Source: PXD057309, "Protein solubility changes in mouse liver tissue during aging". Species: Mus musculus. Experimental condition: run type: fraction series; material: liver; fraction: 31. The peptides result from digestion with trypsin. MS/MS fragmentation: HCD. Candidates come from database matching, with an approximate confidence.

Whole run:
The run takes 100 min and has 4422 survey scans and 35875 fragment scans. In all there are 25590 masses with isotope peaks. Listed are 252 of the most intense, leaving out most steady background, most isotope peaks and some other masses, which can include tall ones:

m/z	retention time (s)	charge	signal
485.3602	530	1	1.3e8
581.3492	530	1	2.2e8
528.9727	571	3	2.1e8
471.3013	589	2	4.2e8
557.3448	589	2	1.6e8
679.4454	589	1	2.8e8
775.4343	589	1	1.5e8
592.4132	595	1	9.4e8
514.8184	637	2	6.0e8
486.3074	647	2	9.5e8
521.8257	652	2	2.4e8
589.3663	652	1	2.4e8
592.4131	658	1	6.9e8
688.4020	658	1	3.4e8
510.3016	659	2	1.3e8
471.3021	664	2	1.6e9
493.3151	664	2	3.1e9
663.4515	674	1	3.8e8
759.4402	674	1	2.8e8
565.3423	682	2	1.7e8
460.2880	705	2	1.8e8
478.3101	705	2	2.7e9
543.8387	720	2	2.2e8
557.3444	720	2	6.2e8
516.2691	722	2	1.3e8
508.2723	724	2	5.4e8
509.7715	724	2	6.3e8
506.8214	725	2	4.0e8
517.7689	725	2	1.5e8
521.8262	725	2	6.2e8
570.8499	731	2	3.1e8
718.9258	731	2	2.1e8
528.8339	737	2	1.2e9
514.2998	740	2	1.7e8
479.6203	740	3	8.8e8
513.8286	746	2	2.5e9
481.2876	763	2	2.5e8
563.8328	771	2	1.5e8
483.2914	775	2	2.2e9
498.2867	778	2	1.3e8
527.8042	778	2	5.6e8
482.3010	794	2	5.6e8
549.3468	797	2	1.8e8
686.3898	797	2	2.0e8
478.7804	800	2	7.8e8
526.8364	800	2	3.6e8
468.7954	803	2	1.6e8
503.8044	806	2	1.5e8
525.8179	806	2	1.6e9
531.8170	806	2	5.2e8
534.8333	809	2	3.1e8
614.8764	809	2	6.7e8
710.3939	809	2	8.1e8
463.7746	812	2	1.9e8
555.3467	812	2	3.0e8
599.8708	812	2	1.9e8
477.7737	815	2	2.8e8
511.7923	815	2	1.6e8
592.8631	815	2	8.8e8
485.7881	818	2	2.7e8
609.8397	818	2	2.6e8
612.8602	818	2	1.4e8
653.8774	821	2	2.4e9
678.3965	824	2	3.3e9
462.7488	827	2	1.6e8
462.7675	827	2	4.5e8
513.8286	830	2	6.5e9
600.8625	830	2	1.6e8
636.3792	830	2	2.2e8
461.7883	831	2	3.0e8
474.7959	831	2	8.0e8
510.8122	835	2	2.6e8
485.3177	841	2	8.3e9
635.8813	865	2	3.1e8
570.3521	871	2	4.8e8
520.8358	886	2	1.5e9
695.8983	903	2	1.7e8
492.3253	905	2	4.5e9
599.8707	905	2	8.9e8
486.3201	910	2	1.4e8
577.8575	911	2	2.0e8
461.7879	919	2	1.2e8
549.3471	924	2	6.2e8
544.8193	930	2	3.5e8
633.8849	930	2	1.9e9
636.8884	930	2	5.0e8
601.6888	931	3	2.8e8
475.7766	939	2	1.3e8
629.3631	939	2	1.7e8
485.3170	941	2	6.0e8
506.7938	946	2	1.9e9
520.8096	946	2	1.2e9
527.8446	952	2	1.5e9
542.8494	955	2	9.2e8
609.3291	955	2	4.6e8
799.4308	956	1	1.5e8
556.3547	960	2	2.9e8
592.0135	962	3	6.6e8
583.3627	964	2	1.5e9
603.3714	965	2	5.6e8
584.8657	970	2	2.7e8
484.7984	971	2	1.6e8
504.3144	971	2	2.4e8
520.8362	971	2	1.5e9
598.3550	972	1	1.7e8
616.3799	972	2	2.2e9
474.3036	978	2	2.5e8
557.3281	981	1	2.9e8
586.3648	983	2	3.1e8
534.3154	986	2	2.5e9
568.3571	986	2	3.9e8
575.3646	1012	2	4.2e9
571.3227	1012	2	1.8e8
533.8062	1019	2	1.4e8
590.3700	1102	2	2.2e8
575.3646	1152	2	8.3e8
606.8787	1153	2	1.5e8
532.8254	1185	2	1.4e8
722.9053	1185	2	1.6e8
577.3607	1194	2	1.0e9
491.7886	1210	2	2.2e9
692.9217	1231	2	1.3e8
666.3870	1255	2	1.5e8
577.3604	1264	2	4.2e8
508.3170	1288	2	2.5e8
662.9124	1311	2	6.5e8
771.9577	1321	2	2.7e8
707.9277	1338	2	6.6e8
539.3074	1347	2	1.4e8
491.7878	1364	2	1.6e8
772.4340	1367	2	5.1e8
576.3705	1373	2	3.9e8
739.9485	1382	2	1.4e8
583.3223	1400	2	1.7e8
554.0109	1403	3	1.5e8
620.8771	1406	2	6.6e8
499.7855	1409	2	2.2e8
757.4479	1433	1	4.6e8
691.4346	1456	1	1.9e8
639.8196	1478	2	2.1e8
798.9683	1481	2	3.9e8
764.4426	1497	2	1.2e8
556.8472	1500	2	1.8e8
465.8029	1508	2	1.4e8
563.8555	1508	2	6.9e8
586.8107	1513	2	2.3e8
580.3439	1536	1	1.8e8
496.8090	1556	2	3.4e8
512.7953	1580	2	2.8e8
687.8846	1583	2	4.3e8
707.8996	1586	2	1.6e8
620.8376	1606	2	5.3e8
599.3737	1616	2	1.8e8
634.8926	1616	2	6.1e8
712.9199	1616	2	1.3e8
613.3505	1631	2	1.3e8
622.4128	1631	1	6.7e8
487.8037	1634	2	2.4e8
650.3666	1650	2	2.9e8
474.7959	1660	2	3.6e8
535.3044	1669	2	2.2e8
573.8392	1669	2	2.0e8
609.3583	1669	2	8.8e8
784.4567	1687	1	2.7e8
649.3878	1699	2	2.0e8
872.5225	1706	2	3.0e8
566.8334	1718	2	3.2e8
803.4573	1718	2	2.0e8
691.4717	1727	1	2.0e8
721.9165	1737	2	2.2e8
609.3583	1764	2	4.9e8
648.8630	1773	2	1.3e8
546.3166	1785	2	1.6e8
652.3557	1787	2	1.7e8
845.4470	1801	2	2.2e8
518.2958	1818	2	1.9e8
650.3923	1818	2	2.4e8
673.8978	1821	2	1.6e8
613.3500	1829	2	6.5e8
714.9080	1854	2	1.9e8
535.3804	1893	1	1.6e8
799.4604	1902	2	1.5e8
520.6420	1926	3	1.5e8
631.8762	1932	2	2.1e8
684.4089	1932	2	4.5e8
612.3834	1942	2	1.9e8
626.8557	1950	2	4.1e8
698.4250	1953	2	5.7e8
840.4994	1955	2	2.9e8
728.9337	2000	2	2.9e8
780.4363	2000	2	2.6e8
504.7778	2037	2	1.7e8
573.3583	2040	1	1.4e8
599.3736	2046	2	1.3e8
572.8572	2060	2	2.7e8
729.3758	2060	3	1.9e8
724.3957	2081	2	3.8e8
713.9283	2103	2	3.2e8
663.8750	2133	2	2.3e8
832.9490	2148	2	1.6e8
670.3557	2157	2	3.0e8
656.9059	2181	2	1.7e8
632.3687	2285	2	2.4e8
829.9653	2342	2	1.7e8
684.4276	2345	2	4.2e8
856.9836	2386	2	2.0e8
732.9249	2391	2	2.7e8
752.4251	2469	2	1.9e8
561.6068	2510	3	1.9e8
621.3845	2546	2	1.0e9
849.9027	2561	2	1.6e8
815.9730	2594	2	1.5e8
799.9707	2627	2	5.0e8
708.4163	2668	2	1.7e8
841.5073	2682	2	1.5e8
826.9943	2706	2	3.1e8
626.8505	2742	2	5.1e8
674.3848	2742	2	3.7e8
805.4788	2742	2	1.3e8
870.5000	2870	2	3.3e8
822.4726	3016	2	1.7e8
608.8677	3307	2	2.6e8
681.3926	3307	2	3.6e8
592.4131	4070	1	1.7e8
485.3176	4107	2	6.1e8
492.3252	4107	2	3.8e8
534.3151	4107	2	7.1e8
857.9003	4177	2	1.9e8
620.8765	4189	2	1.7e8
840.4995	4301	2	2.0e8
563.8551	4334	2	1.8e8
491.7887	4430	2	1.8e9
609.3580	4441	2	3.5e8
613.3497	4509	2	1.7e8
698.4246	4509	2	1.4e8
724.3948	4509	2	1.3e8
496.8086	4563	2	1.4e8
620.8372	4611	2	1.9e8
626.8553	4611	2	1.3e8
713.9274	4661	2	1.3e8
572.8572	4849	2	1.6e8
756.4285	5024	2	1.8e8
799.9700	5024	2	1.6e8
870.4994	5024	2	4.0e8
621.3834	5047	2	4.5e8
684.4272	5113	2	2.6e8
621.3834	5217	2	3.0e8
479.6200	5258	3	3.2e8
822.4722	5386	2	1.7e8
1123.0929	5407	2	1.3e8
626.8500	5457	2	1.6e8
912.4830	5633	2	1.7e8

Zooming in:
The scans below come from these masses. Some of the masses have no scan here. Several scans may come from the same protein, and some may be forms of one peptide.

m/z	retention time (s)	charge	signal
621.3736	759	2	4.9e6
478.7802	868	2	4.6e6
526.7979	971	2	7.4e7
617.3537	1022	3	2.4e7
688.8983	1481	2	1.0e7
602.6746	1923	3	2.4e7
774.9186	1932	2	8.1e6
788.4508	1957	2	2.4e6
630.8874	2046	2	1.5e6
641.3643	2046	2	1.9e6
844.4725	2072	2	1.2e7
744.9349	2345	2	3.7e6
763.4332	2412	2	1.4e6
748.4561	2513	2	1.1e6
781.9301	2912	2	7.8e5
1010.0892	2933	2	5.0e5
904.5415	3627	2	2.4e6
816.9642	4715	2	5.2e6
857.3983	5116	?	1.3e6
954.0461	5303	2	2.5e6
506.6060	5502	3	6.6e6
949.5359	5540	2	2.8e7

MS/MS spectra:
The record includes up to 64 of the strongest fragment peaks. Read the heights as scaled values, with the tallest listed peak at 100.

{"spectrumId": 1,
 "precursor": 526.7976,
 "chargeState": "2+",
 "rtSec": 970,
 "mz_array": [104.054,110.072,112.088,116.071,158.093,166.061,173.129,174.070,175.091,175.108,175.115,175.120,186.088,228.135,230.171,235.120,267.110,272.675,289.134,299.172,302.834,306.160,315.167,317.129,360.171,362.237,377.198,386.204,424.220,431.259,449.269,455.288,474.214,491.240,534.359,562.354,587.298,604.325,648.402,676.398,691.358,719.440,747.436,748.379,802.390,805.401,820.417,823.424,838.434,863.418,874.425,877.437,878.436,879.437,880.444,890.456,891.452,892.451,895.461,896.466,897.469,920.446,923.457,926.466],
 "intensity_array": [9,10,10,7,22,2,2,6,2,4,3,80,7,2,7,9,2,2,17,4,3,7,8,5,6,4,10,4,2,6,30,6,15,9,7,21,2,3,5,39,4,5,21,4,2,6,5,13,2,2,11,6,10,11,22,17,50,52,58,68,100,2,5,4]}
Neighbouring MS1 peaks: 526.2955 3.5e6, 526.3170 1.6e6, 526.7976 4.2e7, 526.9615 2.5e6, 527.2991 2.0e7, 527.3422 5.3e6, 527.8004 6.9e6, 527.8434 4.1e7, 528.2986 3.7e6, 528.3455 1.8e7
Fragment assignments: 175.120: y1 | 306.160: y2 | 377.198: y3 | 491.240: y4 | 604.325: y5 | 691.358: y6 | 362.237: b1 | 449.269: b2 | 562.354: b3 | 676.398: b4 | 747.436: b5 | 158.093: y1-NH3 | 289.134: y2-NH3 | 360.171: y3-NH3 | 474.214: y4-NH3 | 587.298: y5-NH3 | 431.259: b2-H2O | 534.359: a3 | 648.402: a4 | 719.440: a5 | 299.172: internal INA | 315.167: internal SIN | 317.129: internal NAM | 386.204: internal SINA | 104.054: immonium M | 112.088: immonium R-NH3
Assignment: (tmtpro)-GSINAMR - high
Protein: Glutathione S-transferase kappa 1 (Gstk1, Q9DCM2)

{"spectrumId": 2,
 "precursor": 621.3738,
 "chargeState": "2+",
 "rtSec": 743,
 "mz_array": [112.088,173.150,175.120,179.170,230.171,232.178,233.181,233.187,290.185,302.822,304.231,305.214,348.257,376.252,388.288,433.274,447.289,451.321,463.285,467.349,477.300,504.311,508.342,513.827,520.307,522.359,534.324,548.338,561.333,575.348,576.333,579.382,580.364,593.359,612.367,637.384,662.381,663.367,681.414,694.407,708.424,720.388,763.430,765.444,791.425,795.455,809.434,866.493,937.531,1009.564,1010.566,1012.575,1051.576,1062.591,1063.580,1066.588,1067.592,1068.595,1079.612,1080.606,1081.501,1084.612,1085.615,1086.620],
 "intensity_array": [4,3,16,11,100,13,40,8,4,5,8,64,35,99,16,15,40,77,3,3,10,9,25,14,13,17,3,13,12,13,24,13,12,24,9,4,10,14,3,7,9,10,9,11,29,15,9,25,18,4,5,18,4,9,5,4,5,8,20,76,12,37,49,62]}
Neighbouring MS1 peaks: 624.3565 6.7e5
Fragment assignments: 451.321: y1 | 522.359: y2 | 708.424: y4 | 795.455: y5 | 866.493: y6 | 376.252: b1 | 447.289: b2 | 534.324: b3 | 720.388: b5 | 791.425: b6 | 348.257: a1 | 763.430: a6 | 612.367: parent-H2O^2+ | 305.214: whole tag
Assignment: (tmtpro)-AASGEAK(tmtpro) - low / (tmtpro)-ATGAGEK(tmtpro) - very low

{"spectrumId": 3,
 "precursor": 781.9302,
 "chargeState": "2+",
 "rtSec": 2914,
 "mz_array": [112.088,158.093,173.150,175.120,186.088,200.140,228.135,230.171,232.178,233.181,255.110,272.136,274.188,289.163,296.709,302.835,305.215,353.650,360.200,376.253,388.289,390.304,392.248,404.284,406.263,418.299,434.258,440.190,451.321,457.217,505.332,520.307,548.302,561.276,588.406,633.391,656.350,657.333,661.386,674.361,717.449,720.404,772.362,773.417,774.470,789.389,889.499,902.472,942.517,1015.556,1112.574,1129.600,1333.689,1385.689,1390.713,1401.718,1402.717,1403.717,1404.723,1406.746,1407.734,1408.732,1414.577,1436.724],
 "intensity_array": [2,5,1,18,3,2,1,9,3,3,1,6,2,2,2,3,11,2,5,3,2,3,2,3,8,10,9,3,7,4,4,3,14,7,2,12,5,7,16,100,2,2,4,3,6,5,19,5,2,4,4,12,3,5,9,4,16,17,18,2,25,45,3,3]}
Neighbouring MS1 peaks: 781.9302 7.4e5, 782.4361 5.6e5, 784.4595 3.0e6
Fragment assignments: 175.120: y1 | 289.163: y2 | 360.200: y3 | 561.276: y5 | 674.361: y6 | 789.389: y7 | 902.472: y8 | 1015.556: y9 | 1129.600: y10 | 434.258: b1 | 548.302: b2 | 661.386: b3 | 774.470: b4 | 889.499: b5 | 158.093: y1-NH3 | 272.136: y2-NH3 | 457.217: y4-NH3 | 656.350: y6-H2O | 657.333: y6-NH3 | 772.362: y7-NH3 | 1112.574: y10-NH3 | 406.263: a1 | 520.307: a2 | 633.391: a3 | 773.417: parent-NH3^2+ | 186.088: internal NA | 200.140: internal NI-CO | 228.135: internal NI | 112.088: immonium R-NH3 | 305.215: whole tag
Assignment: (tmtpro)-ENIIDLSNANR - high
Protein: Major urinary protein 11 (Mup11, P04938) (or a close relative)

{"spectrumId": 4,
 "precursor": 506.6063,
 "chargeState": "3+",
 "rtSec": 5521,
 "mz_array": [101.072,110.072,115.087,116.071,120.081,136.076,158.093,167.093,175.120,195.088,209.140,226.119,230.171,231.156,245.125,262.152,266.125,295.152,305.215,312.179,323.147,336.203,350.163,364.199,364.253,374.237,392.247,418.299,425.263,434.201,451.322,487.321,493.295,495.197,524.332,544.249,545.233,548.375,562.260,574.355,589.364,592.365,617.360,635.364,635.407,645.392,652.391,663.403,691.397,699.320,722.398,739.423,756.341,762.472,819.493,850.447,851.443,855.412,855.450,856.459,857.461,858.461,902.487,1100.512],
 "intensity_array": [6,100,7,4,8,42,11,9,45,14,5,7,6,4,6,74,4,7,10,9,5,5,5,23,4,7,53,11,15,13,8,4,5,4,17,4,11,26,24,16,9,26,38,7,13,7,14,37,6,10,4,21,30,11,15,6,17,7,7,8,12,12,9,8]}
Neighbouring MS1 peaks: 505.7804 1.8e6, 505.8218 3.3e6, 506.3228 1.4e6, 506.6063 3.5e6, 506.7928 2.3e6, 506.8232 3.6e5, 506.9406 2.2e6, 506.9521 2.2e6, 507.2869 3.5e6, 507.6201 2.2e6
Fragment assignments: 175.120: y1 | 262.152: y2 | 434.201: y4 | 562.260: y5 | 699.320: y6 | 350.163: y6^2+ | 756.341: y7 | 855.412: y8 | 1100.512: y11 | 418.299: b1 | 592.365: b3 | 663.403: b4 | 762.472: b5 | 819.493: b6 | 158.093: y1-NH3 | 245.125: y2-NH3 | 544.249: y5-H2O | 545.233: y5-NH3 | 487.321: b2-H2O | 574.355: b3-H2O | 645.392: b4-H2O | 635.407: a4 | 167.093: internal GH-CO | 195.088: internal GH | 266.125: internal HQ | 323.147: internal GHQ | 101.072: immonium Q | 110.072: immonium H | 305.215: whole tag
Assignment: (tmtpro)-LSSAVGHQGDSR - high
Protein: ATP-binding cassette sub-family A member 6 (Abca6, Q8K441)
Likely also present: (tmtpro)-SPQYSQVIHR/3 at m/z 506.95, with 312.179: y2 | 425.263: y3 | 524.332: y4 | 617.360: b3 | 652.391: y5 | 739.423: y6 | 902.487: y7

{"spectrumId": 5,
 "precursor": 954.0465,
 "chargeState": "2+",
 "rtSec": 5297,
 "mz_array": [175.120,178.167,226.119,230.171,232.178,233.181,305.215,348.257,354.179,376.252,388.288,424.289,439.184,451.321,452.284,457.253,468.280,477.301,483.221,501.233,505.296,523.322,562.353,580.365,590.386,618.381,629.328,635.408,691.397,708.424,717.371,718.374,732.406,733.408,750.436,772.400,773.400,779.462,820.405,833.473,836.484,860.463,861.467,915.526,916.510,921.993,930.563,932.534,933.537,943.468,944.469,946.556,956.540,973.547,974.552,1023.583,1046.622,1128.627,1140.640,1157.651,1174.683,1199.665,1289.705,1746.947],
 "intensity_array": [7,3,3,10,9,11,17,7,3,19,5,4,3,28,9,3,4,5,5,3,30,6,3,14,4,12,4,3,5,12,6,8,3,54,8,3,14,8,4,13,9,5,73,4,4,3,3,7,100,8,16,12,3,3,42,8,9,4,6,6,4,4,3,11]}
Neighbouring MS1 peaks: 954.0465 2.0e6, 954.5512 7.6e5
Fragment assignments: 451.321: y1 | 580.365: y2 | 708.424: y3 | 779.462: y4 | 836.484: y5 | 933.537: y6 | 1046.622: y7 | 1174.683: y8 | 1289.705: y9 | 376.252: b1 | 505.296: b2 | 618.381: b3 | 733.408: b4 | 861.467: b5 | 974.552: b6 | 1128.627: b8 | 1199.665: b9 | 562.353: y2-H2O | 691.397: y3-NH3 | 915.526: y6-H2O | 916.510: y6-NH3 | 1157.651: y8-NH3 | 956.540: b6-H2O | 348.257: a1 | 477.301: a2 | 590.386: a3 | 833.473: a5 | 946.556: a6 | 226.119: internal PGA | 354.179: internal PGAQ | 483.221: internal PGAQE | 305.215: whole tag
Assignment: (tmtpro)-AELDQLPGAQEK(tmtpro) - high
Protein: Broad substrate specificity ATP-binding cassette transporter ABCG2 (Abcg2, Q7TMS5)

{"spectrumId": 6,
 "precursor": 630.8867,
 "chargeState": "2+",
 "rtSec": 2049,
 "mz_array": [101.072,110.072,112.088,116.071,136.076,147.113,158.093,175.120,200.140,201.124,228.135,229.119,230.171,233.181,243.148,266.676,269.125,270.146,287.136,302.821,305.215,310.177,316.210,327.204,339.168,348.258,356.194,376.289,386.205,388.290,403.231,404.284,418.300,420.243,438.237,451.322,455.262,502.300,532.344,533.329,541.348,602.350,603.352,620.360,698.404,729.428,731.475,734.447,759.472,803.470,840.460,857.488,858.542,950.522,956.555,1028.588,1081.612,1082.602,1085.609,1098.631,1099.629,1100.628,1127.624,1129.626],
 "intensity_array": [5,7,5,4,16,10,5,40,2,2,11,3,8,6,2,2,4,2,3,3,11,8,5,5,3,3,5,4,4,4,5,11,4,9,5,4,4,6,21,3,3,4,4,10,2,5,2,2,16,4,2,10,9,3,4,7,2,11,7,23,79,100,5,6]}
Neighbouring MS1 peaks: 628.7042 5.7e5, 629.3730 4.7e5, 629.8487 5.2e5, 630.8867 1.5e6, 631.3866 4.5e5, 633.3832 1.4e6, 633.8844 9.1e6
Fragment assignments: 175.120: y1 | 403.231: y3 | 502.300: y4 | 729.428: y6 | 857.488: y7 | 404.284: b1 | 532.344: b2 | 759.472: b4 | 858.542: b5 | 158.093: y1-NH3 | 287.136: y2-NH3 | 386.205: y3-NH3 | 840.460: y7-NH3 | 420.243: y7-H2O^2+ | 376.289: a1 | 731.475: a4 | 327.204: internal VQV | 356.194: internal QVQ | 455.262: internal QVQV | 101.072: immonium Q | 112.088: immonium R-NH3 | 305.215: whole tag
Assignment: (tmtpro)-VQVQVVER - high
Protein: Flotillin-1 (Flot1, O08917)

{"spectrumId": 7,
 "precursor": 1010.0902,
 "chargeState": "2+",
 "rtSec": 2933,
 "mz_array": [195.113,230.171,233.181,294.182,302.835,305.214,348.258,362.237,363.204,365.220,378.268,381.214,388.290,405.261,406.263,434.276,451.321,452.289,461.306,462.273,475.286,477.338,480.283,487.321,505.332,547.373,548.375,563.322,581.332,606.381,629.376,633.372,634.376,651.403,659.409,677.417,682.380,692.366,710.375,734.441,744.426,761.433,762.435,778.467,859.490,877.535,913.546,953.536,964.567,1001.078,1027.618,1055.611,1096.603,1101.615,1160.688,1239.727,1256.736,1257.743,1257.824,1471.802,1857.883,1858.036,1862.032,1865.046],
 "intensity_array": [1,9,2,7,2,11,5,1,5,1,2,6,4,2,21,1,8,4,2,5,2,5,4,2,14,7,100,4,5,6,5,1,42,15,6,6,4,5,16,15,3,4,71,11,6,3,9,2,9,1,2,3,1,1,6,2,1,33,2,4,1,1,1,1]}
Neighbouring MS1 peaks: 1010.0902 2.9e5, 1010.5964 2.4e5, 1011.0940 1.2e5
Fragment assignments: 451.321: y1 | 548.375: y2 | 677.417: y3 | 778.467: y4 | 877.535: y5 | 964.567: y6 | 1160.688: y8 | 1257.743: y9 | 629.376: y9^2+ | 406.263: b1 | 505.332: b2 | 634.376: b3 | 762.435: b4 | 859.490: b5 | 1055.611: b7 | 1471.802: b11 | 659.409: y3-H2O | 761.433: y4-NH3 | 1239.727: y9-H2O | 487.321: b2-H2O | 744.426: b4-H2O | 378.268: a1 | 477.338: a2 | 606.381: a3 | 734.441: a4 | 1027.618: a7 | 1001.078: parent-H2O^2+ | 195.113: internal PP | 294.182: internal PPV | 381.214: internal PPVS | 480.283: internal PPVSV | 581.332: internal PPVSVT | 305.214: whole tag
Assignment: (tmtpro)-TVEQPPVSVTEPK(tmtpro) - high
Protein: DNA polymerase delta subunit 3 (Pold3, Q9EQ28)

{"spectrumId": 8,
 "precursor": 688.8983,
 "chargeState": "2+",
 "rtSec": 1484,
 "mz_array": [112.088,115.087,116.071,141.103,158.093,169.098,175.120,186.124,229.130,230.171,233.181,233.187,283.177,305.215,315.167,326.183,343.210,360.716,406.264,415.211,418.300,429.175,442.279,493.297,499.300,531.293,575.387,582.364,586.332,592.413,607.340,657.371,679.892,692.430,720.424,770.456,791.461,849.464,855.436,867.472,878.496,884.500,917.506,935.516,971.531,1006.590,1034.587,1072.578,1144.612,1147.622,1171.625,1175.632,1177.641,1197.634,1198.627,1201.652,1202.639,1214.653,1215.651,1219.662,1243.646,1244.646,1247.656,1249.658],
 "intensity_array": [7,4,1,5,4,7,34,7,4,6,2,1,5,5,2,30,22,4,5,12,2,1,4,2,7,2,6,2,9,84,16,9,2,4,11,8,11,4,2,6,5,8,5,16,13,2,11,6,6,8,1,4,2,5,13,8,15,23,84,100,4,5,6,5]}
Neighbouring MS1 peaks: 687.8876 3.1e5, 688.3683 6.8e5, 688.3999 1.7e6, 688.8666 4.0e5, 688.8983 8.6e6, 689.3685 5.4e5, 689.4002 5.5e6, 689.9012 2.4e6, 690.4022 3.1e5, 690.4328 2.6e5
Fragment assignments: 175.120: y1 | 343.210: y3 | 442.279: y4 | 499.300: y5 | 586.332: y6 | 657.371: y7 | 770.456: y8 | 884.500: y9 | 971.531: y10 | 406.264: b1 | 493.297: b2 | 607.340: b3 | 720.424: b4 | 791.461: b5 | 878.496: b6 | 935.516: b7 | 1034.587: b8 | 158.093: y1-NH3 | 229.130: y2-NH3 | 326.183: y3-NH3 | 867.472: y9-NH3 | 917.506: b7-H2O | 692.430: a4 | 1006.590: a8 | 679.892: parent-H2O^2+ | 315.167: internal SNL | 112.088: immonium R-NH3 | 305.215: whole tag
Assignment: (tmtpro)-TSNLASGVPAR - high
Protein: Ig kappa chain V-IV region S107B (P01680)

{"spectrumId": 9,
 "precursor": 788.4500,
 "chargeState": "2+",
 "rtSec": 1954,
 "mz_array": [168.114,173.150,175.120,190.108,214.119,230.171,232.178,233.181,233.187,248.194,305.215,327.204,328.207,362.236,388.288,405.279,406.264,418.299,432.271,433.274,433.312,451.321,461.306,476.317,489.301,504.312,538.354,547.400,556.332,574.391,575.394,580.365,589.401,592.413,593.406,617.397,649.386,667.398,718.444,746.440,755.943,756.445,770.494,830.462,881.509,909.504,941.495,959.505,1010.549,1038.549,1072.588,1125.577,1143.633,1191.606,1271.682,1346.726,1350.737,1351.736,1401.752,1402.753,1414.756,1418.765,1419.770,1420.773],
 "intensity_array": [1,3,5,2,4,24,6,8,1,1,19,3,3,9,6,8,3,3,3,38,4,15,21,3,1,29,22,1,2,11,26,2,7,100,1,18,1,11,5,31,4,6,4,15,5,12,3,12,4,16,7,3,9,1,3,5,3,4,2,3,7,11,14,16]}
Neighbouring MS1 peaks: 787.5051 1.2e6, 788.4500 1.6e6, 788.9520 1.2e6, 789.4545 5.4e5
Fragment assignments: 451.321: y1 | 538.354: y2 | 667.398: y3 | 830.462: y4 | 959.505: y5 | 1072.588: y6 | 1143.633: y7 | 433.274: b1 | 504.312: b2 | 617.397: b3 | 746.440: b4 | 909.504: b5 | 1038.549: b6 | 1125.577: b7 | 433.312: y1-H2O | 649.386: y3-H2O | 941.495: y5-H2O | 405.279: a1 | 476.317: a2 | 589.401: a3 | 718.444: a4 | 881.509: a5 | 1010.549: a6 | 305.215: whole tag
Assignment: (tmtpro)-QALEYESK(tmtpro) - high
Protein: A-kinase anchor protein 9 (Akap9, Q70FJ1)

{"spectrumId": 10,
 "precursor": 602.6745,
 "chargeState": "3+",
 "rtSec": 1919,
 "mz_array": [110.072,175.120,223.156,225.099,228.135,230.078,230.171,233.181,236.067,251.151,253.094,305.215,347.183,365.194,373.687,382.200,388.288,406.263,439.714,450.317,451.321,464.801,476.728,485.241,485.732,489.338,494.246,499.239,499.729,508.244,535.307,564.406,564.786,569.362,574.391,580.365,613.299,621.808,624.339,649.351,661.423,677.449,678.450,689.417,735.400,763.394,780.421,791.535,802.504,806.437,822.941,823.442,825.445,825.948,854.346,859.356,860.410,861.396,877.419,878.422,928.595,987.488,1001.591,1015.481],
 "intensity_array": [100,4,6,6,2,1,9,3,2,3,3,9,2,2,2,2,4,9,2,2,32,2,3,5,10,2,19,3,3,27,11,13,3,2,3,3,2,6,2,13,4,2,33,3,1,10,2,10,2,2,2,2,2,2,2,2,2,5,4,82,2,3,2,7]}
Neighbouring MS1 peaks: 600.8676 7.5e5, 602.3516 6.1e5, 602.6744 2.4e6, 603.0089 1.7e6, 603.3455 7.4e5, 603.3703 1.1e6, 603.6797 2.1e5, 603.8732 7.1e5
Fragment assignments: 451.321: y1 | 564.406: y2 | 678.450: y3 | 791.535: y4 | 928.595: y5 | 464.801: y5^2+ | 406.263: b1 | 535.307: b2 | 649.351: b3 | 763.394: b4 | 878.422: b5 | 1015.481: b6 | 508.244: b6^2+ | 564.786: b7^2+ | 621.808: b8^2+ | 661.423: y3-NH3 | 860.410: b5-H2O | 861.396: b5-NH3 | 499.239: b6-H2O^2+ | 499.729: b6-NH3^2+ | 613.299: b8-NH3^2+ | 735.400: a4 | 987.488: a6 | 223.156: internal HI-CO | 225.099: internal DH-CO | 228.135: internal IN | 230.078: internal ND | 251.151: internal HI | 253.094: internal DH | 365.194: internal HIN | 110.072: immonium H | 305.215: whole tag
Assignment: (tmtpro)-TENNDHINLK(tmtpro) - high
Protein: Small ubiquitin-related modifier 2 (Sumo2, P61957)

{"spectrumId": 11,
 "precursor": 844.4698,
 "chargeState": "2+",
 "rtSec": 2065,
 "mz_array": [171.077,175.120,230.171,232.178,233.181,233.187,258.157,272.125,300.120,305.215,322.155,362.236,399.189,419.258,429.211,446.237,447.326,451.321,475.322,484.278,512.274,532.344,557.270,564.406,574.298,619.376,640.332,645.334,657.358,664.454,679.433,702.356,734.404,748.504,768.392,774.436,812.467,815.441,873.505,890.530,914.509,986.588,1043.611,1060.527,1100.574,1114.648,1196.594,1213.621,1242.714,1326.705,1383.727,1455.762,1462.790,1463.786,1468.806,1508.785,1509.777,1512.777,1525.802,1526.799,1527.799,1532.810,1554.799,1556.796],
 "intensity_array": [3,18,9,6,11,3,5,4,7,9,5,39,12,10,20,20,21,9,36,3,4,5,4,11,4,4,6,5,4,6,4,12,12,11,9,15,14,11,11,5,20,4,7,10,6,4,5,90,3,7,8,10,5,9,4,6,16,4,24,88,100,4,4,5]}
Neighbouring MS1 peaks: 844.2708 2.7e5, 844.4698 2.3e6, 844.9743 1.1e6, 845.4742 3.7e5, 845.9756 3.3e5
Fragment assignments: 451.321: y1 | 564.406: y2 | 679.433: y3 | 419.258: b1 | 532.344: b2 | 619.376: b3 | 734.404: b4 | 890.530: y5-CH4SO | 1060.527: b7-CH4SO | 812.467: parent-CH4SO^2+ | 305.215: whole tag
Assignment: (tmtpro)-NLSDM(ox)QDLK(tmtpro) - fairly high
Protein: ATP-binding cassette sub-family A member 6 (Abca6, Q8K441)

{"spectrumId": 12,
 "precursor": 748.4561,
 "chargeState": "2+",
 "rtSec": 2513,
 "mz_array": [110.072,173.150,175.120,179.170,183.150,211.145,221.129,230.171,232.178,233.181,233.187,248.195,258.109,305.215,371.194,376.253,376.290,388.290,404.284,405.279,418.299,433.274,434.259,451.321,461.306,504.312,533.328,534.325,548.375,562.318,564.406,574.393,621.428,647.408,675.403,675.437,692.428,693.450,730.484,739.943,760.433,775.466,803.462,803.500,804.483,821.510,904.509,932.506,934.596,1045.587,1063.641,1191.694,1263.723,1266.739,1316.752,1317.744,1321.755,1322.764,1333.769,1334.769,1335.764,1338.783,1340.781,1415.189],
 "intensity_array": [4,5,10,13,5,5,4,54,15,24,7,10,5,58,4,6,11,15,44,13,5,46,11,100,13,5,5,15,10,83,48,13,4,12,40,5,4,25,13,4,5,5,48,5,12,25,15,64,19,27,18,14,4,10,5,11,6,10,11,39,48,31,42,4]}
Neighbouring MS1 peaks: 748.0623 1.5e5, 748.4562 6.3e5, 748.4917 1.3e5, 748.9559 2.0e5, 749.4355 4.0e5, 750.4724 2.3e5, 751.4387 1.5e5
Fragment assignments: 451.321: y1 | 564.406: y2 | 693.450: y3 | 821.510: y4 | 934.596: y5 | 1063.641: y6 | 433.274: b1 | 562.318: b2 | 675.403: b3 | 803.462: b4 | 932.506: b5 | 1045.587: b6 | 675.437: y3-H2O | 803.500: y4-H2O | 804.483: y4-NH3 | 405.279: a1 | 534.325: a2 | 647.408: a3 | 775.466: a4 | 904.509: a5 | 739.943: parent-NH3^2+ | 258.109: internal QE | 371.194: internal EIQ | 305.215: whole tag
Assignment: (tmtpro)-QEIQELK(tmtpro) - high
Protein: Vacuolar protein sorting-associated protein 11 homolog (Vps11, Q91W86)

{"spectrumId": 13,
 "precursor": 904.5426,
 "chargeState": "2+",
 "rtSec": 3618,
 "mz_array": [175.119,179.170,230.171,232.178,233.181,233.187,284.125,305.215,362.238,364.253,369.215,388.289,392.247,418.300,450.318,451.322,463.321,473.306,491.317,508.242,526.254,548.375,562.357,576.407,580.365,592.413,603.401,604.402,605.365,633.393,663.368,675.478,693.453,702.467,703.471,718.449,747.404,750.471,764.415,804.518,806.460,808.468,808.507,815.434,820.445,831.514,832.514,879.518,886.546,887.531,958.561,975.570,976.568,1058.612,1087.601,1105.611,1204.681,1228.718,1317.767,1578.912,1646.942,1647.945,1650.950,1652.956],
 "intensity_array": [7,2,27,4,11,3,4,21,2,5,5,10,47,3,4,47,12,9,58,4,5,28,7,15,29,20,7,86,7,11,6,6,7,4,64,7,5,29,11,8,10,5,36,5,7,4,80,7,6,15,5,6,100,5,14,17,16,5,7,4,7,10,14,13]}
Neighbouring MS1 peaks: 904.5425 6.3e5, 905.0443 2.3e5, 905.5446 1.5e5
Fragment assignments: 451.322: y1 | 580.365: y2 | 693.453: y3 | 750.471: y4 | 879.518: y5 | 976.568: y6 | 1105.611: y7 | 1204.681: y8 | 1317.767: y9 | 392.247: b1 | 491.317: b2 | 604.402: b3 | 703.471: b4 | 832.514: b5 | 1058.612: b7 | 1228.718: b9 | 562.357: y2-H2O | 958.561: y6-H2O | 1087.601: y7-H2O | 473.306: b2-H2O | 364.253: a1 | 463.321: a2 | 576.407: a3 | 675.478: a4 | 804.518: a5 | 284.125: internal PEG | 526.254: internal PEGIE | 305.215: whole tag
Assignment: (tmtpro)-SVIVEPEGIEK(tmtpro) - high
Protein: Pregnancy zone protein (Pzp, Q61838)

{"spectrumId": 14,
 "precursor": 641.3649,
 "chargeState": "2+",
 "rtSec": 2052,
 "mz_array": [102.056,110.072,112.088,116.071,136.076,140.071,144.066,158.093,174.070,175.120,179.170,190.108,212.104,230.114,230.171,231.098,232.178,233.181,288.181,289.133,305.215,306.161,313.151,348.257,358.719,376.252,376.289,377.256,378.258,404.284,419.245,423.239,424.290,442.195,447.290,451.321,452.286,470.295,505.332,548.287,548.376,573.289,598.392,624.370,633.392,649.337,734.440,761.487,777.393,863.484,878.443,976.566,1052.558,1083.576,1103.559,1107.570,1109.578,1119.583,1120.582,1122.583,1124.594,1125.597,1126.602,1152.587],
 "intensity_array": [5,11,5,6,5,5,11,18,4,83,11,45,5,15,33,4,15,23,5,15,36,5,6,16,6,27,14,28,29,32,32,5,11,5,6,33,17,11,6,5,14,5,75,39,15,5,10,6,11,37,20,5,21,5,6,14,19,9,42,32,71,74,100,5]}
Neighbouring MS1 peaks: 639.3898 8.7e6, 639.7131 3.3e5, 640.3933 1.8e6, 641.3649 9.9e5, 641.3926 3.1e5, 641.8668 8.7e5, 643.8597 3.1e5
Fragment assignments: 175.120: y1 | 306.161: y2 | 419.245: y3 | 548.287: y4 | 649.337: y5 | 777.393: y6 | 878.443: y7 | 404.284: b1 | 505.332: b2 | 633.392: b3 | 734.440: b4 | 863.484: b5 | 976.566: b6 | 158.093: y1-NH3 | 289.133: y2-NH3 | 376.289: a1 | 102.056: immonium E | 112.088: immonium R-NH3 | 305.215: whole tag
Assignment: (tmtpro)-VTQTELMR - high
Protein: A-kinase anchor protein 9 (Akap9, Q70FJ1)

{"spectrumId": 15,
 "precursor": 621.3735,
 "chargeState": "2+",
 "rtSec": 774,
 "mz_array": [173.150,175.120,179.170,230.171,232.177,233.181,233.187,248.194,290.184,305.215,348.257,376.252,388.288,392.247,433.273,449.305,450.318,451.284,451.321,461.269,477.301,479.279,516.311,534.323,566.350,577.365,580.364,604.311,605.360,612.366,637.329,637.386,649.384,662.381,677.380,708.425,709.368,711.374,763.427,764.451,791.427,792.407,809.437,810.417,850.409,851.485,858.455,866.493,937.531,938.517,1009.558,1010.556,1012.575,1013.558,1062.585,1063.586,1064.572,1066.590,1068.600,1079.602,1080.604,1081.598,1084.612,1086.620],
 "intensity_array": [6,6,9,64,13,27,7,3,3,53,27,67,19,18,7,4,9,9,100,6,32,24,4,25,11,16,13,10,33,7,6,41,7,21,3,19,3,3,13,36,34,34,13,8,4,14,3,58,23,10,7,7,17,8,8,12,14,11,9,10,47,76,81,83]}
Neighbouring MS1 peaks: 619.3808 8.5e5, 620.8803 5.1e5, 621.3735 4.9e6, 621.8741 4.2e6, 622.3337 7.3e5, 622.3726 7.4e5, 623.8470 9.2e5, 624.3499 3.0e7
Fragment assignments: 451.321: y1 | 580.364: y2 | 637.386: y3 | 708.425: y4 | 866.493: y6 | 376.252: b1 | 477.301: b2 | 534.323: b3 | 605.360: b4 | 662.381: b5 | 791.427: b6 | 516.311: b3-H2O | 348.257: a1 | 449.305: a2 | 577.365: a4 | 763.427: a6 | 612.366: parent-H2O^2+ | 305.215: whole tag
Assignment: (tmtpro)-ATGAGEK(tmtpro) - high
Protein: BRCA1-A complex subunit Abraxas 1 (Abraxas1, Q8BPZ8)

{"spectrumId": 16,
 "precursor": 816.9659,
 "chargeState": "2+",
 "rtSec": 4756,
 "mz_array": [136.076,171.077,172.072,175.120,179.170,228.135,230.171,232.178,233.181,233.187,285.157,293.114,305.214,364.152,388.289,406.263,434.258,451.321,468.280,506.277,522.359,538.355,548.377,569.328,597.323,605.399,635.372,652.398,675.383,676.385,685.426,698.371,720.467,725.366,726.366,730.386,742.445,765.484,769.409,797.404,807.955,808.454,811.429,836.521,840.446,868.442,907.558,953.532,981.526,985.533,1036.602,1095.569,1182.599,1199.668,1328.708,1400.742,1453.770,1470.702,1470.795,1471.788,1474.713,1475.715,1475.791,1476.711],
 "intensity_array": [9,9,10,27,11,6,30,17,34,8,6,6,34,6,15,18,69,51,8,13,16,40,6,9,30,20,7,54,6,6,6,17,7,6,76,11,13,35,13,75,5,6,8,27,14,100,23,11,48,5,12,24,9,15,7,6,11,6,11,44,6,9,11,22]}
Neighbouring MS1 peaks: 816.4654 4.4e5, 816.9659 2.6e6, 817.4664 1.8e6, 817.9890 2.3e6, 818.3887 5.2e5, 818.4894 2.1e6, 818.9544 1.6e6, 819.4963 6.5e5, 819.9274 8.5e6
Fragment assignments: 451.321: y1 | 538.355: y2 | 652.398: y3 | 765.484: y4 | 836.521: y5 | 907.558: y6 | 1036.602: y7 | 1199.668: y8 | 434.258: b1 | 597.323: b2 | 726.366: b3 | 797.404: b4 | 868.442: b5 | 981.526: b6 | 1095.569: b7 | 1182.599: b8 | 635.372: y3-NH3 | 406.263: a1 | 569.328: a2 | 698.371: a3 | 769.409: a4 | 840.446: a5 | 953.532: a6 | 807.955: parent-H2O^2+ | 808.454: parent-NH3^2+ | 228.135: internal LN | 293.114: internal YE | 364.152: internal YEA | 136.076: immonium Y | 305.214: whole tag
Assignment: (tmtpro)-EYEAALNSK(tmtpro) - high
Protein: Lamin-B1 (Lmnb1, P14733)

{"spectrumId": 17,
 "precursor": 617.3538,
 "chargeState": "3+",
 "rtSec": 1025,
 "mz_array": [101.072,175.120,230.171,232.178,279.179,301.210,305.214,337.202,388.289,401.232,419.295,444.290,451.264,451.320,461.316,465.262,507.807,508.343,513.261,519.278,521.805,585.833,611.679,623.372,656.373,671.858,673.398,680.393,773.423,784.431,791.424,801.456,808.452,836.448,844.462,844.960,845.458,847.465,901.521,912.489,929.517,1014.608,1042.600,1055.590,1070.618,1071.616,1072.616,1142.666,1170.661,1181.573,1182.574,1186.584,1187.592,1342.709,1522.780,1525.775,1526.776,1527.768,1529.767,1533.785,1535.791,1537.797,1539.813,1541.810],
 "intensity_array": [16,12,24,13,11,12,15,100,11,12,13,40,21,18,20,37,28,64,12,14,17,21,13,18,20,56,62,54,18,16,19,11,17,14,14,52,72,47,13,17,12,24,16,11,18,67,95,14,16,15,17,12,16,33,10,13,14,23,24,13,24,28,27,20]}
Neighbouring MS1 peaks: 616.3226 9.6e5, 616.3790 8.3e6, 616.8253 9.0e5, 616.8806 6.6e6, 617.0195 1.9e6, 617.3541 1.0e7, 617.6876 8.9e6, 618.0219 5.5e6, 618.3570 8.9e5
Fragment assignments: 451.320: y1 | 508.343: y2 | 623.372: y3 | 680.393: y4 | 808.452: y5 | 461.316: b1 | 673.398: b3 | 337.202: b3^2+ | 801.456: b4 | 401.232: b4^2+ | 929.517: b5 | 465.262: b5^2+ | 1042.600: b6 | 521.805: b6^2+ | 1170.661: b7 | 585.833: b7^2+ | 1342.709: b9 | 671.858: b9^2+ | 791.424: y5-NH3 | 656.373: b3-NH3 | 784.431: b4-NH3 | 912.489: b5-NH3 | 901.521: a5 | 1014.608: a6 | 1142.666: a7 | 611.679: parent-NH3^3+ | 101.072: immonium Q | 305.214: whole tag
Assignment: (tmtpro)-RPDQQLQGDGK(tmtpro) - high
Protein: SERPINE1 mRNA-binding protein 1 (Serbp1, Q9CY58)

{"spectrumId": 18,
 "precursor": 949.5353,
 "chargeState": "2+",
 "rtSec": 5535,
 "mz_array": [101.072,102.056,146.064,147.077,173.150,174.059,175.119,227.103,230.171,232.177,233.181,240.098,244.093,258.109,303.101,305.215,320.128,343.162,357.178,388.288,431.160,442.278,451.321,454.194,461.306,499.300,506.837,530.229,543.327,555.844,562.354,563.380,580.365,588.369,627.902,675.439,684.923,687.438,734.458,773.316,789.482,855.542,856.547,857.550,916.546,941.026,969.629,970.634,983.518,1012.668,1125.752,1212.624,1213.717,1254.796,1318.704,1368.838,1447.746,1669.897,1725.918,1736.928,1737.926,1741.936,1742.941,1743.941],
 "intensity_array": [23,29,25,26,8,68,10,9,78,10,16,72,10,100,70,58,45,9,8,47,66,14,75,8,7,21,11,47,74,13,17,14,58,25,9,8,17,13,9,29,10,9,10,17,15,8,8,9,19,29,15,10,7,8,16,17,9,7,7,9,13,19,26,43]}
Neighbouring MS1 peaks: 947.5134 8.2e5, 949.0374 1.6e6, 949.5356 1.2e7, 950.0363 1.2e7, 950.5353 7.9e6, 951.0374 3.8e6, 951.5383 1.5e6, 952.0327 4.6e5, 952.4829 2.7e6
Fragment assignments: 451.321: y1 | 580.365: y2 | 1012.668: y3 | 1125.752: y4 | 1254.796: y5 | 627.902: y5^2+ | 1368.838: y6 | 684.923: y6^2+ | 734.458: y7^2+ | 174.059: b1 | 303.101: b2 | 431.160: b3 | 530.229: b4 | 773.316: b6 | 1318.704: b8 | 1447.746: b9 | 562.354: y2-H2O | 789.482: y8-H2O^2+ | 146.064: a1 | 941.026: parent-NH3^2+ | 343.162: internal VNE | 357.178: internal EQV | 675.439: internal ELK(tmtpro) | 101.072: immonium Q | 102.056: immonium E | 305.215: whole tag
Assignment: (ac)-MEQVNELK(tmtpro)EK(tmtpro) - high
Protein: Stress-induced-phosphoprotein 1 (Stip1, Q60864)

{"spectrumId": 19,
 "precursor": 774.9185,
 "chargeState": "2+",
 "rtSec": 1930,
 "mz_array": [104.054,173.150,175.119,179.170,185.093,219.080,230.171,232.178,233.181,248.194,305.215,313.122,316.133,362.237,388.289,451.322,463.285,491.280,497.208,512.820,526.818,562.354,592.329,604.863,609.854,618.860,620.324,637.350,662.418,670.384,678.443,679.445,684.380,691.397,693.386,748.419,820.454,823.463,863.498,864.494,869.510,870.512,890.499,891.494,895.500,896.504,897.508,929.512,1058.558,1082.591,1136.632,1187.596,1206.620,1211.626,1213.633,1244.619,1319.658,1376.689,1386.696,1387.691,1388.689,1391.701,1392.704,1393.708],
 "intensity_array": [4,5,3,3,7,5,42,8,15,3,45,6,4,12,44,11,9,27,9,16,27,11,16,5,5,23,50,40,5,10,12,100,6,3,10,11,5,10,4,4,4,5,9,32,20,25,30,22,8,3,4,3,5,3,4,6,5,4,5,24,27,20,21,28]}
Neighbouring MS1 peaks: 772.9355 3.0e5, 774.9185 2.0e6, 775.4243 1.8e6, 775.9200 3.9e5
Fragment assignments: 313.122: y2 | 497.208: y4 | 929.512: y5 | 1058.558: y6 | 1187.596: y7 | 362.237: b1 | 491.280: b2 | 620.324: b3 | 526.818: b4^2+ | 618.860: b6^2+ | 684.380: b7^2+ | 609.854: b6-H2O^2+ | 463.285: a2 | 592.329: a3 | 316.133: internal PSM | 691.397: internal EEK(tmtpro) | 104.054: immonium M | 305.215: whole tag
Assignment: (tmtpro)-GEEK(tmtpro)PSMY - high
Protein: Proteasome activator complex subunit 2 (Psme2, P97372)

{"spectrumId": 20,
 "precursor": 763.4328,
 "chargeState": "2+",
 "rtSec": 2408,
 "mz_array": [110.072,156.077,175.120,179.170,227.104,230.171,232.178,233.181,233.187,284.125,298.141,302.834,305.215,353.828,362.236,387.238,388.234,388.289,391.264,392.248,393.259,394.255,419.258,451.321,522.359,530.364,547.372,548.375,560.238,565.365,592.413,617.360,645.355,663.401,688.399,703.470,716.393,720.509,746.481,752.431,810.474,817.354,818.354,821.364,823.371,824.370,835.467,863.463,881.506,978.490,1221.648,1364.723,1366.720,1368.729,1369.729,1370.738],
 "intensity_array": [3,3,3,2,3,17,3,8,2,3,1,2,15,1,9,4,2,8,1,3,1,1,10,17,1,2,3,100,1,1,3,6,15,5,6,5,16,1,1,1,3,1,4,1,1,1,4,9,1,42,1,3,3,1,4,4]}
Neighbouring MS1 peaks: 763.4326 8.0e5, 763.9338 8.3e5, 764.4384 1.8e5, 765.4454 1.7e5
Fragment assignments: 451.321: y1 | 548.375: y2 | 663.401: y3 | 810.474: y4 | 881.506: y5 | 362.236: b1 | 419.258: b2 | 645.355: b4 | 716.393: b5 | 863.463: b6 | 978.490: b7 | 530.364: y2-H2O | 391.264: a2 | 617.360: a4 | 688.399: a5 | 835.467: a6 | 227.104: internal PE | 284.125: internal GPE | 298.141: internal PEA | 560.238: internal PEAFD | 305.215: whole tag
Assignment: (tmtpro)-GGPEAFDPK(tmtpro) - high
Protein: Exocyst complex component 5 (Exoc5, Q3TPX4)

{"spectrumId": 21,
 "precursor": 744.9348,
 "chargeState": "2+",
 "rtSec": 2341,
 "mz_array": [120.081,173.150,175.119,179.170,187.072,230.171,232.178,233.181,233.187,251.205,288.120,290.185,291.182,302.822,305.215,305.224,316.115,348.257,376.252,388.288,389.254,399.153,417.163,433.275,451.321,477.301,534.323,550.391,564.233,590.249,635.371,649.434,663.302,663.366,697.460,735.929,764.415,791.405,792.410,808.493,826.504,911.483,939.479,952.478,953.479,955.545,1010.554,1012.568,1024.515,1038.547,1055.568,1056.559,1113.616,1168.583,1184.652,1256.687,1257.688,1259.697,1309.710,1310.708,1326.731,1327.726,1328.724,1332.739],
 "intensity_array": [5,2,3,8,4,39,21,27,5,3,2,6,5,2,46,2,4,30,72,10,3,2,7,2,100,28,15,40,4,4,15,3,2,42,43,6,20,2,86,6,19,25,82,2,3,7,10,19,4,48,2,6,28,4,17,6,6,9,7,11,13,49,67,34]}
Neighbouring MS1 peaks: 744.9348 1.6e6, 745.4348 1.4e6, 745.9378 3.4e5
Fragment assignments: 451.321: y1 | 550.391: y2 | 697.460: y3 | 826.504: y4 | 955.545: y5 | 1012.568: y6 | 1113.616: y7 | 376.252: b1 | 477.301: b2 | 534.323: b3 | 663.366: b4 | 792.410: b5 | 939.479: b6 | 1038.547: b7 | 808.493: y4-H2O | 348.257: a1 | 635.371: a4 | 764.415: a5 | 911.483: a6 | 1010.554: a7 | 735.929: parent-H2O^2+ | 187.072: internal GE | 288.120: internal TGE | 316.115: internal GEE | 417.163: internal TGEE | 120.081: immonium F | 305.215: whole tag
Assignment: (tmtpro)-ATGEEFVK(tmtpro) - high
Protein: Epithelial splicing regulatory protein 2 (Esrp2, Q8K0G8)

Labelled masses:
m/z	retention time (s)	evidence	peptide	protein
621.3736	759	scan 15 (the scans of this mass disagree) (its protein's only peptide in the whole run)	(tmtpro)-ATGAGEK(tmtpro)	Abraxas1 (rests on one peptide)
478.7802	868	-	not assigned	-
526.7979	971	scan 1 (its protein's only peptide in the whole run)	(tmtpro)-GSINAMR	Gstk1 (rests on one peptide)
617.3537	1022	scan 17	(tmtpro)-RPDQQLQGDGK(tmtpro)	Serbp1
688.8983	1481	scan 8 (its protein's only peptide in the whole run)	(tmtpro)-TSNLASGVPAR	Ig kappa chain V-IV region S107B (P01680) (rests on one peptide)
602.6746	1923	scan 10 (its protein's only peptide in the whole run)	(tmtpro)-TENNDHINLK(tmtpro)	Sumo2 (rests on one peptide)
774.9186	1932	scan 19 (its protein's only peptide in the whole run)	(tmtpro)-GEEK(tmtpro)PSMY	Psme2 (rests on one peptide)
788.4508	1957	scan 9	(tmtpro)-QALEYESK(tmtpro)	Akap9
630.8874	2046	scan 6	(tmtpro)-VQVQVVER	Flot1
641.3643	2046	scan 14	(tmtpro)-VTQTELMR	Akap9
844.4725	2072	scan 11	(tmtpro)-NLSDM(ox)QDLK(tmtpro)	Abca6
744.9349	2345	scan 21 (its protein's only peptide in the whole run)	(tmtpro)-ATGEEFVK(tmtpro)	Esrp2 (rests on one peptide)
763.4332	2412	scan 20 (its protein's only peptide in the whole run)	(tmtpro)-GGPEAFDPK(tmtpro)	Exoc5 (rests on one peptide)
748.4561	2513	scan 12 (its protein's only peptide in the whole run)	(tmtpro)-QEIQELK(tmtpro)	Vps11 (rests on one peptide)
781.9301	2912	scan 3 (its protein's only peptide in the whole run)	(tmtpro)-ENIIDLSNANR	Mup11 (or a close relative) (rests on one peptide)
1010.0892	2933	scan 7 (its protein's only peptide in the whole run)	(tmtpro)-TVEQPPVSVTEPK(tmtpro)	Pold3 (rests on one peptide)
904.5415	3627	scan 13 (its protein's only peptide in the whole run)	(tmtpro)-SVIVEPEGIEK(tmtpro)	Pzp (rests on one peptide)
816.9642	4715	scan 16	(tmtpro)-EYEAALNSK(tmtpro)	Lmnb1
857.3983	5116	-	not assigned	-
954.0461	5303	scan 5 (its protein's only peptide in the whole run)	(tmtpro)-AELDQLPGAQEK(tmtpro)	Abcg2 (rests on one peptide)
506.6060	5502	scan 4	(tmtpro)-LSSAVGHQGDSR	Abca6
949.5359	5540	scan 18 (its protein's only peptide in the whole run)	(ac)-MEQVNELK(tmtpro)EK(tmtpro)	Stip1 (rests on one peptide)

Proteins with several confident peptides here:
- Scans 4 and 11: 2 peptides of ATP-binding cassette sub-family A member 6 (Abca6, Q8K441). These scans cover residues 544-552 and 1349-1360 of its 1624 residues.
- Scans 9 and 14: 2 peptides of A-kinase anchor protein 9 (Akap9, Q70FJ1). These scans cover residues 864-871 and 1833-1840 of its 3797 residues.